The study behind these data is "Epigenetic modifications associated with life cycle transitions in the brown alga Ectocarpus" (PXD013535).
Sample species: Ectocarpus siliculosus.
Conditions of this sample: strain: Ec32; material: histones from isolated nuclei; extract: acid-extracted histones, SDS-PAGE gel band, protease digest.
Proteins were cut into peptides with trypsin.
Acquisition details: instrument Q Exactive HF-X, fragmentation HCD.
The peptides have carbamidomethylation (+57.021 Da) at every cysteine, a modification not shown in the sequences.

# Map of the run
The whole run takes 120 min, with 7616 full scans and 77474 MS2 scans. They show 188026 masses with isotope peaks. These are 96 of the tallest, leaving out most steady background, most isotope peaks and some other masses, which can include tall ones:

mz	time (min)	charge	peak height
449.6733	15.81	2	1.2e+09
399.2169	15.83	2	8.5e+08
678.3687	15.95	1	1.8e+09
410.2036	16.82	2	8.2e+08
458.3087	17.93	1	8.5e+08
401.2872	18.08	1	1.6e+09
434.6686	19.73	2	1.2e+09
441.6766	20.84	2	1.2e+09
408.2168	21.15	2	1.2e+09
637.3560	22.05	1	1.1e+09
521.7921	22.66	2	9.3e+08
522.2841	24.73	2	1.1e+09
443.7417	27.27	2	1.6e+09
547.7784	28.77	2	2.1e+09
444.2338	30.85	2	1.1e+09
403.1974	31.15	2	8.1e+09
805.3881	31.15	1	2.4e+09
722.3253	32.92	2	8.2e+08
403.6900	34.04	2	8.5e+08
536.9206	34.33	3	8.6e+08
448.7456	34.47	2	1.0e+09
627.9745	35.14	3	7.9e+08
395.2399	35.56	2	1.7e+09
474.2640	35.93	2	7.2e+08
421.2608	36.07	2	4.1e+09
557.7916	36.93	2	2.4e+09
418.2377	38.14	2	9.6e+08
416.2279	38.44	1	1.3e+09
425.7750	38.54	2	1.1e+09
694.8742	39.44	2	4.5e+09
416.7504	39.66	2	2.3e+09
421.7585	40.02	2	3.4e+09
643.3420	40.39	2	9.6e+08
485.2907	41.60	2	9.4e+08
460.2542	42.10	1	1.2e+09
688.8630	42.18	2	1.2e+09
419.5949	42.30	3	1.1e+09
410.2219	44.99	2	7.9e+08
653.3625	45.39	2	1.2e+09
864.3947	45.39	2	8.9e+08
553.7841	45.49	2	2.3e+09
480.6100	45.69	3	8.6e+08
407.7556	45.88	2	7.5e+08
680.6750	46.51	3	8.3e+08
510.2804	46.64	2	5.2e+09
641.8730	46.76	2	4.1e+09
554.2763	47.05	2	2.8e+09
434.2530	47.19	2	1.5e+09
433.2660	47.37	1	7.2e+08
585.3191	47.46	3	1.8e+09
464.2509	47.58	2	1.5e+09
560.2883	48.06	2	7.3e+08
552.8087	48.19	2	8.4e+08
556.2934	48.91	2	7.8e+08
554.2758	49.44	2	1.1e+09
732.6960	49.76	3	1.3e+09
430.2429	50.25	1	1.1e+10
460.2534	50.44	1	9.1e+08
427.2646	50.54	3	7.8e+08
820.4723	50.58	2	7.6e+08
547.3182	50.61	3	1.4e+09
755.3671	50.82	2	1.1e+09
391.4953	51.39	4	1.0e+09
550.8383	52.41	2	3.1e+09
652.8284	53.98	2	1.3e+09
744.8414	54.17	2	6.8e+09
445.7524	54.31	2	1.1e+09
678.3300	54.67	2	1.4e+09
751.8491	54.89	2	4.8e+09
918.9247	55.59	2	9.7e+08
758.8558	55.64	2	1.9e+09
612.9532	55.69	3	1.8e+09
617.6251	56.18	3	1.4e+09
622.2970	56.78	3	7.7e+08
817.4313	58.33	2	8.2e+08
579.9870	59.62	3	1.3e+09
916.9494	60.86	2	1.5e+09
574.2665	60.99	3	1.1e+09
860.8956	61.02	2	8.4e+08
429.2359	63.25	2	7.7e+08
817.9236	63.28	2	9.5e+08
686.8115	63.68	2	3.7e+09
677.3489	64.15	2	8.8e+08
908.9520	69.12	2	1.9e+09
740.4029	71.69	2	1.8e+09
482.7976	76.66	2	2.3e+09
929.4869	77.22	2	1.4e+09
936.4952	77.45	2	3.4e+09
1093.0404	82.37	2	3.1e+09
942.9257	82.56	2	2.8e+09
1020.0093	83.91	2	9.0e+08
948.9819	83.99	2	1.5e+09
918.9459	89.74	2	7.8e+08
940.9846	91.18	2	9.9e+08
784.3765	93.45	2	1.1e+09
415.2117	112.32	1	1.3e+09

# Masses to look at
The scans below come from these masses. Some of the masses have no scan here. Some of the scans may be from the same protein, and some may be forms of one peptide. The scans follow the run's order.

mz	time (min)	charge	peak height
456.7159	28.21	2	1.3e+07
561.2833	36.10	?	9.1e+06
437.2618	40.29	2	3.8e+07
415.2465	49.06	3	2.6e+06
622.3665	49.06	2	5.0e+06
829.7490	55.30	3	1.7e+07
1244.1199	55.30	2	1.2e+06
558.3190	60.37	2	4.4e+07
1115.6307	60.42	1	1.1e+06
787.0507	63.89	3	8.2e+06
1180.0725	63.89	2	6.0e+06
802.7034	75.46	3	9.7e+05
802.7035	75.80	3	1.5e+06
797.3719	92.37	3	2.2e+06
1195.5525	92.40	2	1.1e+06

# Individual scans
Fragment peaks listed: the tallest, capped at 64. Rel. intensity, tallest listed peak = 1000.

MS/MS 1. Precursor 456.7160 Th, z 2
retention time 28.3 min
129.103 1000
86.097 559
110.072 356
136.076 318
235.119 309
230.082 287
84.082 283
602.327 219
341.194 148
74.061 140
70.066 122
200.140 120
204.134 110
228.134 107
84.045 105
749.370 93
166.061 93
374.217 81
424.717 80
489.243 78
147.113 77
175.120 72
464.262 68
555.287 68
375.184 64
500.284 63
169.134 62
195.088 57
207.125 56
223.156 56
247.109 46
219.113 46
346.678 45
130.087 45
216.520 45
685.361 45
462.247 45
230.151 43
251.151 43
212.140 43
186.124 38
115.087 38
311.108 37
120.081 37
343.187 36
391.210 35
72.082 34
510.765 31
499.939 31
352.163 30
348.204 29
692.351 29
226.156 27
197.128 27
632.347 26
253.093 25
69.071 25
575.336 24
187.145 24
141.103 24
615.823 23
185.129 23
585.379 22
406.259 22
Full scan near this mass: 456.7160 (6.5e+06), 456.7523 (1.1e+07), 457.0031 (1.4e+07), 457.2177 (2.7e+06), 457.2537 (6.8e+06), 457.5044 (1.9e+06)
ID: YM[Oxidation]LDQAR
Probability: 0.99
Also possible: -
From: fructose-bisphosphatase (FBP, D8LLS2)
Labelled peaks:
* 84.045 = imm. Q-17
* 86.097 = imm. L/I
* 136.076 = imm. Y
* 175.120 = y1
* 247.109 = b2-64
* 311.108 = b2
* 343.187 = y6-64(2+)
* 374.217 = y3
* 375.184 = y6(2+)
* 424.717 = p-64(2+)
* 489.243 = y4
* 602.327 = y5
* 685.361 = y6-64
* 749.370 = y6
Probably mixed in: TKPHINIGTIGHVDHGK/4 at m/z 456.75, with y1 147.113, y2 204.134, b2 230.151, y3 341.194, b4 464.262, y5 555.287, y6 692.351

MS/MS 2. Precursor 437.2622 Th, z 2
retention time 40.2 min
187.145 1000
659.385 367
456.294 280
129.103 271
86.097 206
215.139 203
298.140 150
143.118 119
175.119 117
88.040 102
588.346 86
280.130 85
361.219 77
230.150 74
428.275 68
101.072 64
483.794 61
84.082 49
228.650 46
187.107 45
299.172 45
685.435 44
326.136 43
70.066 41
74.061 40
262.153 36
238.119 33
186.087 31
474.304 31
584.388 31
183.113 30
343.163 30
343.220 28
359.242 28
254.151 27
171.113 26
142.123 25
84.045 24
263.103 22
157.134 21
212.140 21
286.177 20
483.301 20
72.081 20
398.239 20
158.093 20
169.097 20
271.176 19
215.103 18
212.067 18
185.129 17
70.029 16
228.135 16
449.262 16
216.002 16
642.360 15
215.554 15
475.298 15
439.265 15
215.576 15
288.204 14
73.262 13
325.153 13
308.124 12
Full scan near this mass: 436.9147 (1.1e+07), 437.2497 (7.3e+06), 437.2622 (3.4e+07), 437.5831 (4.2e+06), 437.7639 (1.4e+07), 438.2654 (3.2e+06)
ID: TIANLVSR
Probability: 0.99
Also possible: -
From: fructose-bisphosphatase (FBP, D8LLS2)
Labelled peaks:
* 72.081 = imm. V
* 74.061 = a1
* 86.097 = imm. L/I
* 157.134 = int IA-28
* 158.093 = y1-17
* 169.097 = int VS-18
* 175.119 = y1
* 185.129 = int IA
* 186.087 = int AN
* 187.107 = int VS
* 187.145 = a2
* 215.139 = b2
* 228.135 = int NL
* 228.650 = y4-18(2+)
* 262.153 = y2
* 286.177 = b3
* 299.172 = int IAN
* 361.219 = y3
* 398.239 = int ANLV
* 456.294 = y4-18
* 474.304 = y4
* 588.346 = y5
* 642.360 = y6-17
* 659.385 = y6

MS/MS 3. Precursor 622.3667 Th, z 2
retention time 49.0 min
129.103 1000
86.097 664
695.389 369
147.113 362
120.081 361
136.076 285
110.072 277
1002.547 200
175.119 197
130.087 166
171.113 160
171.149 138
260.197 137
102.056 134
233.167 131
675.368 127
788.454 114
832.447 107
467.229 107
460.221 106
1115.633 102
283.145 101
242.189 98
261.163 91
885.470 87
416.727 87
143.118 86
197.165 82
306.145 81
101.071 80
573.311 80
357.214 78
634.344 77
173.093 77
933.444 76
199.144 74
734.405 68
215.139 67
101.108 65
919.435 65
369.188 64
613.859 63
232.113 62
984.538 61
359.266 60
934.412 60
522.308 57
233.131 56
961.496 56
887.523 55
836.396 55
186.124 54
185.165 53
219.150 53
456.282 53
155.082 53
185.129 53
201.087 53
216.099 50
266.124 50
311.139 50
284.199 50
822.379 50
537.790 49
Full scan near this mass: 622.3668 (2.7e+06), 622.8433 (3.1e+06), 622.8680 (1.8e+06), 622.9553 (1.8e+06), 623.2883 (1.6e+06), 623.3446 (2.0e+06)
ID: KLDVISNDVLK
Probability: 0.99
Also possible: -
From: fructose-bisphosphatase (FBP, D8LLS2)
Labelled peaks:
* 86.097 = imm. L/I
* 101.108 = a1
* 129.103 = y1-18
* 130.087 = y1-17
* 147.113 = y1
* 242.189 = b2
* 260.197 = y2
* 357.214 = b3
* 359.266 = y3
* 456.282 = b4
* 613.859 = p-17(2+)
* 675.368 = y6
* 788.454 = y7
* 885.470 = b8
* 887.523 = y8
* 984.538 = b9
* 1002.547 = y9
* 1115.633 = y10
Probably mixed in: VALEHPIYFR/2 at m/z 622.84, with b2 171.113, y1 175.119, b3 284.199, y5 695.389, y6 832.447, y7 961.496

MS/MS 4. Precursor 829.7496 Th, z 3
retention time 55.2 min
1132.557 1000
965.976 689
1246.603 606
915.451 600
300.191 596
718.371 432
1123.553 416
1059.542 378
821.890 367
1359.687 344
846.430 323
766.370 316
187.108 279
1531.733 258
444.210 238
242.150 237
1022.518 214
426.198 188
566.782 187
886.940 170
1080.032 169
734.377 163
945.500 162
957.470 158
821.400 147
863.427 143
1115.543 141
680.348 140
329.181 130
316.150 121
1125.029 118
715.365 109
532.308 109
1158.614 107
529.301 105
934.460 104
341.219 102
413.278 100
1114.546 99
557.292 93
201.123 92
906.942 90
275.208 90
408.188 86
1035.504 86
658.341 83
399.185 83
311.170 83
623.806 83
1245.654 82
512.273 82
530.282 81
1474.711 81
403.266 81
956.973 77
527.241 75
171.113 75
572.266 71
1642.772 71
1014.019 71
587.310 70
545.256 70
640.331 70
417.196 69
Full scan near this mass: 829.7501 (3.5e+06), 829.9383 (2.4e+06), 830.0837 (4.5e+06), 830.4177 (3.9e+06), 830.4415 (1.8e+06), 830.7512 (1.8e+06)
ID: AGISDLTGLQGDGGSVNVQGEEQKK
Probability: 0.99
Also possible: -
From: fructose-bisphosphatase (FBP, D8LLS2)
Labelled peaks:
* 171.113 = int GI
* 201.123 = int IS
* 242.150 = b3
* 275.208 = y2
* 311.170 = b4-18
* 316.150 = int ISD
* 329.181 = b4
* 403.266 = y3
* 417.196 = int SDLT
* 426.198 = b5-18
* 444.210 = b5
* 529.301 = a6
* 532.308 = y4
* 557.292 = b6
* 640.331 = b7-18
* 658.341 = b7
* 680.348 = y13(2+)
* 715.365 = b8
* 718.371 = y6
* 766.370 = y15(2+)
* 821.400 = y16-18(2+)
* 821.890 = y16-17(2+)
* 846.430 = y7
* 886.940 = y17(2+)
* 906.942 = y18-17(2+)
* 915.451 = y18(2+)
* 945.500 = y8
* 956.973 = y19-18(2+)
* 957.470 = y19-17(2+)
* 965.976 = y19(2+)
* 1022.518 = y20(2+)
* 1059.542 = y9
* 1080.032 = y21(2+)
* 1114.546 = y22-18(2+)
* 1123.553 = y22(2+)
* 1158.614 = y10
* 1245.654 = y11
* 1359.687 = y13
* 1474.711 = y14
* 1531.733 = y15
* 1642.772 = y16-17
Probably mixed in: SVLINPTAEGSLSQSR/2 at m/z 829.94, with b2 187.108, b3 300.191, b4 413.278, y7 734.377, y8 863.427, y9 934.460, y10 1035.504, y11 1132.557, y12 1246.603

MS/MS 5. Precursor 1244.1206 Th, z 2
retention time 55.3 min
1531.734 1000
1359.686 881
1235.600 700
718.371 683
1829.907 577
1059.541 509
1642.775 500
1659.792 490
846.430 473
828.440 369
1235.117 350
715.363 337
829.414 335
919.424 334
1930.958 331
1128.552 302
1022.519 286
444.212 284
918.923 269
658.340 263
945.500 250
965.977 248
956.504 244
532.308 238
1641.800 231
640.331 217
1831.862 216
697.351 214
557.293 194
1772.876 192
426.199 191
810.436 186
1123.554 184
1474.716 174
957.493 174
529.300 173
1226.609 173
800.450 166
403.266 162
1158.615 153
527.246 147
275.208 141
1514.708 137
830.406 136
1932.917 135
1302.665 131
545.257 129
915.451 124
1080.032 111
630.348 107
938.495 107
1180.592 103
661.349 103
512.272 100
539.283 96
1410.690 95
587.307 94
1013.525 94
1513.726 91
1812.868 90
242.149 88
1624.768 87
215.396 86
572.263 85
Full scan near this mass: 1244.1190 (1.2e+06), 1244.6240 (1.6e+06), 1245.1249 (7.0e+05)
Same neutral mass as scan 4, at another charge and at about the same time. The peaks in common include scan 4's y13, y14, y15, y18(2+), y19(2+), y20(2+), y21(2+) and y22(2+).
ID: AGISDLTGLQGDGGSVNVQGEEQKK
Probability: 0.99
Also possible: -
From: fructose-bisphosphatase (FBP, D8LLS2)
Labelled peaks:
* 242.149 = b3
* 275.208 = y2
* 403.266 = y3
* 426.199 = b5-18
* 444.212 = b5
* 529.300 = a6
* 532.308 = y4
* 539.283 = b6-18
* 557.293 = b6
* 630.348 = a7
* 640.331 = b7-18
* 658.340 = b7
* 661.349 = y5
* 697.351 = b8-18
* 715.363 = b8
* 718.371 = y6
* 800.450 = a9
* 810.436 = b9-18
* 828.440 = b9
* 830.406 = y16(2+)
* 846.430 = y7
* 915.451 = y18(2+)
* 938.495 = b10-18
* 945.500 = y8
* 956.504 = b10
* 965.977 = y19(2+)
* 1013.525 = b11
* 1022.519 = y20(2+)
* 1059.541 = y9
* 1080.032 = y21(2+)
* 1123.554 = y22(2+)
* 1128.552 = b12
* 1158.615 = y10
* 1235.117 = p-18(2+)
* 1235.600 = p-17(2+)
* 1302.665 = y12
* 1359.686 = y13
* 1410.690 = b16-18
* 1474.716 = y14
* 1513.726 = y15-18
* 1514.708 = y15-17
* 1531.734 = y15
* 1624.768 = b18-17
* 1641.800 = b18
* 1642.775 = y16-17
* 1659.792 = y16
* 1772.876 = y17
* 1812.868 = y18-17
* 1829.907 = y18
* 1930.958 = y19

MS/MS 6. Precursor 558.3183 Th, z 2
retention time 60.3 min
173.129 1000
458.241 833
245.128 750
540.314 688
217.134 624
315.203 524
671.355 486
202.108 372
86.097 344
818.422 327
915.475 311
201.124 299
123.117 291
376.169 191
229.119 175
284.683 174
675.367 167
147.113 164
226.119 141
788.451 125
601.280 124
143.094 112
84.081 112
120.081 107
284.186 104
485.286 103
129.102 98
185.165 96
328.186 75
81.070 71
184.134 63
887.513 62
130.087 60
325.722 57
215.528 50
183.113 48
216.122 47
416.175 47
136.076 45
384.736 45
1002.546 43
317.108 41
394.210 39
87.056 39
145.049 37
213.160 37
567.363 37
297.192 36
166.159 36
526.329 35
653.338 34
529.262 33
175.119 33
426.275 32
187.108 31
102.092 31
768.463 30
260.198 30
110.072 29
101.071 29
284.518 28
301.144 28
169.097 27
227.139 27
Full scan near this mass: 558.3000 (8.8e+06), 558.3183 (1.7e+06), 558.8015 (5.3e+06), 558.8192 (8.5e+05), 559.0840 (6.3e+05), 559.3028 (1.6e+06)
Against scan 3, this peptide measures about 128.10 Da lighter. The peaks in common include that scan's y1, y2, y6, y7, y8 and y9. Shifted by that mass: that scan's b3 to 229.119 (b2 here), b4 to 328.186 (b3 here).
ID: LDVISNDVLK
Probability: 0.90
Also possible: -
From: fructose-bisphosphatase (FBP, D8LLS2)
Labelled peaks:
* 84.081 = imm. K-17
* 86.097 = imm. L/I
* 87.056 = imm. N
* 129.102 = y1-18
* 130.087 = y1-17
* 147.113 = y1
* 201.124 = a2
* 229.119 = b2
* 260.198 = y2
* 328.186 = b3
* 675.367 = y6
* 788.451 = y7
* 887.513 = y8
* 1002.546 = y9
Probably mixed in: SLPFMPQPAK/2 at m/z 558.30, with y3 315.203, y5 540.314, y6 671.355, y7 818.422, y8 915.475

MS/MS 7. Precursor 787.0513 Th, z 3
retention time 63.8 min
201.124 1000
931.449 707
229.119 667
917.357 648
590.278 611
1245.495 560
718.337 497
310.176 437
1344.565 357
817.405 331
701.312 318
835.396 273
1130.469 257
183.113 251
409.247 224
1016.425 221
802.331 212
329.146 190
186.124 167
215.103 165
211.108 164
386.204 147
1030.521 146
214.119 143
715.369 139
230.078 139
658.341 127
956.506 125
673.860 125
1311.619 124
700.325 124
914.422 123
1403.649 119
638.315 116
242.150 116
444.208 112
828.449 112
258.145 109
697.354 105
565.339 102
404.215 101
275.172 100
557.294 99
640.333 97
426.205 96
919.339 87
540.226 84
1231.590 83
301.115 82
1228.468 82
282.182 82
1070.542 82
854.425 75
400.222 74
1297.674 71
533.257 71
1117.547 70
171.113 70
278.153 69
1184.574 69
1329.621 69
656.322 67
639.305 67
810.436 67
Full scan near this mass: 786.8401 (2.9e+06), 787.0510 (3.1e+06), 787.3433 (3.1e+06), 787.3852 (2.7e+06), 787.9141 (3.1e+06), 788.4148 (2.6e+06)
Against scan 5, the neutral mass is about 128.09 Da lighter. Recurring here: scan 5's b3, b5, b6, b7, b8, b9 and b10. Moved by the same mass: scan 5's y3 to 275.172 (y2 here), y4 to 404.215 (y3 here), y5 to 533.257 (y4 here), y6 to 590.278 (y5 here), y7 to 718.337 (y6 here).
ID: AGISDLTGLQGDGGSVNVQGEEQK
Probability: 0.99
Also possible: -
From: fructose-bisphosphatase (FBP, D8LLS2)
Labelled peaks:
* 171.113 = int GI
* 183.113 = int IS-18
* 186.124 = int VN-28
* 201.124 = int IS
* 214.119 = int VN
* 229.119 = int DL
* 230.078 = int GDG
* 242.150 = b3
* 258.145 = y2-17
* 275.172 = y2
* 301.115 = int QGD
* 386.204 = y3-18
* 400.222 = int TGLQ
* 404.215 = y3
* 444.208 = b5
* 533.257 = y4
* 557.294 = b6
* 590.278 = y5
* 640.333 = b7-18
* 658.341 = b7
* 697.354 = b8-18
* 700.325 = y6-18
* 701.312 = y6-17
* 715.369 = b8
* 718.337 = y6
* 810.436 = b9-18
* 817.405 = y7
* 828.449 = b9
* 914.422 = y8-17
* 931.449 = y8
* 956.506 = b10
* 1030.521 = y9
* 1117.547 = y10
* 1231.590 = y12
* 1311.619 = b15-18
* 1329.621 = b15
* 1403.649 = y14

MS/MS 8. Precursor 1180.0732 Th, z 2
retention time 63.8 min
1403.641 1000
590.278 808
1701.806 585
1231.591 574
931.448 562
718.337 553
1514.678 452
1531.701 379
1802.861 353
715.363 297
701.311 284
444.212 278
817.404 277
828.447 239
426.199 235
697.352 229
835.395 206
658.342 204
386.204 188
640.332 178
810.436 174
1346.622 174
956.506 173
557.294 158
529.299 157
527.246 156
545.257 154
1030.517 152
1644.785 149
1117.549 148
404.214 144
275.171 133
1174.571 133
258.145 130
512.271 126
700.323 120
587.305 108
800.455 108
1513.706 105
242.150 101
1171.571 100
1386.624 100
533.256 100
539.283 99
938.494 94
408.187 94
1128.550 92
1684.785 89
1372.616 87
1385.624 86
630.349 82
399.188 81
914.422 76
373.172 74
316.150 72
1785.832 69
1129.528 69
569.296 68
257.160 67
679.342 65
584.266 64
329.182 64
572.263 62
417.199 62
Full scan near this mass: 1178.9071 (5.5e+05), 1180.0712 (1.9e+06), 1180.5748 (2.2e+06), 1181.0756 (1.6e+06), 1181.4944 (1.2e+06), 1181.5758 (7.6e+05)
Same neutral mass as scan 7, in a different charge state and at about the same time. Shared peaks include scan 7's y5, y6, y7, y8, y9, y10, y12 and y14.
ID: AGISDLTGLQGDGGSVNVQGEEQK
Probability: 0.99
Also possible: -
From: fructose-bisphosphatase (FBP, D8LLS2)
Labelled peaks:
* 242.150 = b3
* 257.160 = y2-18
* 258.145 = y2-17
* 275.171 = y2
* 316.150 = int ISD
* 329.182 = b4
* 373.172 = int GISD
* 386.204 = y3-18
* 404.214 = y3
* 417.199 = int SDLT
* 426.199 = b5-18
* 444.212 = b5
* 529.299 = a6
* 533.256 = y4
* 539.283 = b6-18
* 557.294 = b6
* 572.263 = y5-18
* 590.278 = y5
* 630.349 = a7
* 640.332 = b7-18
* 658.342 = b7
* 697.352 = b8-18
* 700.323 = y6-18
* 701.311 = y6-17
* 715.363 = b8
* 718.337 = y6
* 800.455 = a9
* 810.436 = b9-18
* 817.404 = y7
* 828.447 = b9
* 914.422 = y8-17
* 931.448 = y8
* 938.494 = b10-18
* 956.506 = b10
* 1030.517 = y9
* 1117.549 = y10
* 1128.550 = b12
* 1171.571 = p-17(2+)
* 1174.571 = y11
* 1231.591 = y12
* 1346.622 = y13
* 1385.624 = y14-18
* 1386.624 = y14-17
* 1403.641 = y14
* 1514.678 = y15-17
* 1531.701 = y15
* 1644.785 = y16
* 1684.785 = y17-17
* 1701.806 = y17
* 1785.832 = y18-17
* 1802.861 = y18

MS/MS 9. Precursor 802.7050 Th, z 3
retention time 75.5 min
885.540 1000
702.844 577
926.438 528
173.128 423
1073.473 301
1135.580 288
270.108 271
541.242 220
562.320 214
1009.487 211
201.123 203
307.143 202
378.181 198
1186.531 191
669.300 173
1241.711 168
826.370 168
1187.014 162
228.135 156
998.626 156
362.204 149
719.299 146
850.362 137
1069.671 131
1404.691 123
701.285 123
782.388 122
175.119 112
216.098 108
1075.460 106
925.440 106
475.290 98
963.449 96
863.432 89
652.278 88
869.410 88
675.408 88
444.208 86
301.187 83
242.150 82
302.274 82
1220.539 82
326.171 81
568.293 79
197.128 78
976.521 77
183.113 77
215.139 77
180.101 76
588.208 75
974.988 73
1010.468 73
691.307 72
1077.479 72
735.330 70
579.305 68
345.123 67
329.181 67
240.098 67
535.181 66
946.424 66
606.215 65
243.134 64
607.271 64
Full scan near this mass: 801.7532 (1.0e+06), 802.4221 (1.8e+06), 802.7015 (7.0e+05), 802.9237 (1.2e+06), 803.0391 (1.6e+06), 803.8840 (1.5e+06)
ID: INTDYQDLEQLM[Oxidation]GSIQYACK
Probability: 0.99
Also possible: -
From: fructose-bisphosphatase (FBP, D8LLS2)
Labelled peaks:
* 228.135 = b2
* 301.187 = a3
* 307.143 = y2
* 329.181 = b3
* 378.181 = y3
* 444.208 = b4
* 541.242 = y4
* 607.271 = b5
* 652.278 = y5-17
* 669.300 = y5
* 735.330 = b6
* 782.388 = y6
* 850.362 = b7
* 869.410 = y7
* 926.438 = y8
* 963.449 = b8
* 1073.473 = y9
* 1075.460 = b9-17
* 1220.539 = b10

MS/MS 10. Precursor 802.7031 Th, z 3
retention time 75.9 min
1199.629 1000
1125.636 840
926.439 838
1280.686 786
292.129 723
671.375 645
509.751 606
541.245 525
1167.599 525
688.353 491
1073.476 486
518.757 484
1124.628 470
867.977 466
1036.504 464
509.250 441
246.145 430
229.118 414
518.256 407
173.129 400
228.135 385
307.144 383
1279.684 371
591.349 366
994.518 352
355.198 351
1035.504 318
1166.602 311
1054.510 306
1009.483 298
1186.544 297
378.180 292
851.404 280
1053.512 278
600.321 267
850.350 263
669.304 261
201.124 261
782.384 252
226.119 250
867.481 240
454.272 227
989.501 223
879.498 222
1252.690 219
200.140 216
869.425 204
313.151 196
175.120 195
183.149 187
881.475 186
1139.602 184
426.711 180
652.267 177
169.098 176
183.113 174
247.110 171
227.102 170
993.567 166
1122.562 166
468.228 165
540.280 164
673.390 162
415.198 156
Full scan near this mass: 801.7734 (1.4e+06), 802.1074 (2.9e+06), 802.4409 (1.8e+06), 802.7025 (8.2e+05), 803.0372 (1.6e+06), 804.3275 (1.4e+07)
Same precursor as scan 9 and at about the same time. Recurring here: that scan's y2, y3, y4, y5, y6, y7, y8 and y9.
ID: INTDYQDLEQLM[Oxidation]GSIQYACK
Probability: 0.99
Also possible: -
From: fructose-bisphosphatase (FBP, D8LLS2)
Labelled peaks:
* 200.140 = a2
* 228.135 = b2
* 307.144 = y2
* 378.180 = y3
* 541.245 = y4
* 669.304 = y5
* 782.384 = y6
* 850.350 = b7
* 851.404 = y7-18
* 869.425 = y7
* 926.439 = y8
* 1009.483 = y9-64
* 1073.476 = y9
* 1122.562 = y10-64
Probably mixed in: RAAANFGYTTLLPEKVPQSINI/3 at m/z 801.77, with y2 246.145, y6 671.375, b7 688.353, b10 1053.512, y10 1124.628, b11 1166.602, b12 1279.684

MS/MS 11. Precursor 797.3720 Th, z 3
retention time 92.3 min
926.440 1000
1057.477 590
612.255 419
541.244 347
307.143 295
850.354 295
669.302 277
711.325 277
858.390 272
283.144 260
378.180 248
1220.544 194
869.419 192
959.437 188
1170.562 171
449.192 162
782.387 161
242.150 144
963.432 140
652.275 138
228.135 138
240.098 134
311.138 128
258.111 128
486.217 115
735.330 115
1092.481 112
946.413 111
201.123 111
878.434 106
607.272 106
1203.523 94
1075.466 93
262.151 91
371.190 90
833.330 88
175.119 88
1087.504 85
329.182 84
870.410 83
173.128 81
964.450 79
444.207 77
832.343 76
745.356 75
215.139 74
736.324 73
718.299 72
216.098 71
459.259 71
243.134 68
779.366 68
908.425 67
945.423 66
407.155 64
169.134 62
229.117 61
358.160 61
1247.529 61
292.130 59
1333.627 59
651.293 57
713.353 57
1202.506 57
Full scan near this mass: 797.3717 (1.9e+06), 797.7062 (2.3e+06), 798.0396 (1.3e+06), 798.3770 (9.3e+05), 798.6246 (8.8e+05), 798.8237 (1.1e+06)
Compared with scan 10, this peptide measures about 15.99 Da lighter. The peaks in common include that scan's b7, y2, y3, y4, y5, y6, y7 and y8. Moved by the same mass: that scan's y9 to 1057.477.
ID: INTDYQDLEQLMGSIQYACK
Probability: 0.99
Also possible: -
From: fructose-bisphosphatase (FBP, D8LLS2)
Labelled peaks:
* 173.128 = int SI-28
* 201.123 = int SI
* 215.139 = int LE-28
* 216.098 = int NT
* 228.135 = b2
* 229.117 = int DL
* 242.150 = int QL
* 243.134 = int LE
* 292.130 = int YQ
* 307.143 = y2
* 329.182 = b3
* 358.160 = int DLE
* 371.190 = int LEQ
* 378.180 = y3
* 407.155 = int DYQ
* 444.207 = b4
* 486.217 = int QDLE
* 541.244 = y4
* 607.272 = b5
* 652.275 = y5-17
* 669.302 = y5
* 718.299 = b6-17
* 735.330 = b6
* 782.387 = y6
* 832.343 = b7-18
* 833.330 = b7-17
* 850.354 = b7
* 869.419 = y7
* 908.425 = y8-18
* 926.440 = y8
* 945.423 = b8-18
* 946.413 = b8-17
* 963.432 = b8
* 1057.477 = y9
* 1075.466 = b9-17
* 1092.481 = b9
* 1170.562 = y10
* 1203.523 = b10-17
* 1220.544 = b10
* 1333.627 = b11

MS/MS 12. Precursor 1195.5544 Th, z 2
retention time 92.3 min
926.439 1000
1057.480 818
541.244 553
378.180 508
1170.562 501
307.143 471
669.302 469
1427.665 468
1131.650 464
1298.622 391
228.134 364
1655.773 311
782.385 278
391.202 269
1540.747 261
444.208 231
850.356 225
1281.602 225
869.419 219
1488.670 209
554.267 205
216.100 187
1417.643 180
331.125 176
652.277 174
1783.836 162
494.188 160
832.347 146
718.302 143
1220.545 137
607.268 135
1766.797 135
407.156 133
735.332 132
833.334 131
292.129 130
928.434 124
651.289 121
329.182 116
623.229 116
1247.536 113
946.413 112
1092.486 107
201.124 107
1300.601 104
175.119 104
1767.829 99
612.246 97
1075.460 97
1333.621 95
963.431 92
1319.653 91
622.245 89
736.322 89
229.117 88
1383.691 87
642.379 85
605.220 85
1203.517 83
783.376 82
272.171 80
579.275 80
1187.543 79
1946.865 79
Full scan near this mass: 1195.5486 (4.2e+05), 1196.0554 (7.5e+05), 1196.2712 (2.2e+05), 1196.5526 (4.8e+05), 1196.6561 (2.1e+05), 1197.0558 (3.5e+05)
Same neutral mass as scan 11, at another charge and at about the same time. The peaks in common include that scan's y3, y4, y5, y6, y7, y8, y9 and y10.
ID: INTDYQDLEQLMGSIQYACK
Probability: 0.99
Also possible: -
From: fructose-bisphosphatase (FBP, D8LLS2)
Labelled peaks:
* 201.124 = int SI
* 228.134 = b2
* 229.117 = int DL
* 292.129 = int YQ
* 307.143 = y2
* 329.182 = b3
* 331.125 = int NTD
* 378.180 = y3
* 407.156 = int DYQ
* 444.208 = b4
* 494.188 = int NTDY
* 541.244 = y4
* 579.275 = a5
* 607.268 = b5
* 652.277 = y5-17
* 669.302 = y5
* 718.302 = b6-17
* 735.332 = b6
* 782.385 = y6
* 832.347 = b7-18
* 833.334 = b7-17
* 850.356 = b7
* 869.419 = y7
* 926.439 = y8
* 946.413 = b8-17
* 1057.480 = y9
* 1075.460 = b9-17
* 1092.486 = b9
* 1170.562 = y10
* 1203.517 = b10-17
* 1220.545 = b10
* 1281.602 = y11-17
* 1298.622 = y11
* 1333.621 = b11
* 1427.665 = y12
* 1540.747 = y13
* 1655.773 = y14
* 1766.797 = y15-17
* 1783.836 = y15

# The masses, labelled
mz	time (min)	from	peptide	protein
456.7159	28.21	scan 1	YM[Oxidation]LDQAR	FBP
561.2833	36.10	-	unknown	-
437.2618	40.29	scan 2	TIANLVSR	FBP
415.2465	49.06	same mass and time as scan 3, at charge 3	KLDVISNDVLK	FBP
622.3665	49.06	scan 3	KLDVISNDVLK	FBP
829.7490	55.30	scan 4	AGISDLTGLQGDGGSVNVQGEEQKK	FBP
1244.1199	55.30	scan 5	AGISDLTGLQGDGGSVNVQGEEQKK	FBP
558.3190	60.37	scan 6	LDVISNDVLK	FBP
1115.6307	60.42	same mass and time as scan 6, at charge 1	LDVISNDVLK	FBP
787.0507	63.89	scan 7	AGISDLTGLQGDGGSVNVQGEEQK	FBP
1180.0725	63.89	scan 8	AGISDLTGLQGDGGSVNVQGEEQK	FBP
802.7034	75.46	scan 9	INTDYQDLEQLM[Oxidation]GSIQYACK	FBP
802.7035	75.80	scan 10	INTDYQDLEQLM[Oxidation]GSIQYACK	FBP
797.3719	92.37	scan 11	INTDYQDLEQLMGSIQYACK	FBP
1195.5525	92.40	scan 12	INTDYQDLEQLMGSIQYACK	FBP

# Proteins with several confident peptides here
- Scans 1, 2, 3, 4, 5, 6, 7, 8, 9, 10, 11 and 12: 7 peptides of fructose-bisphosphatase (FBP, D8LLS2). These scans cover residues 69-138 of its 406 residues.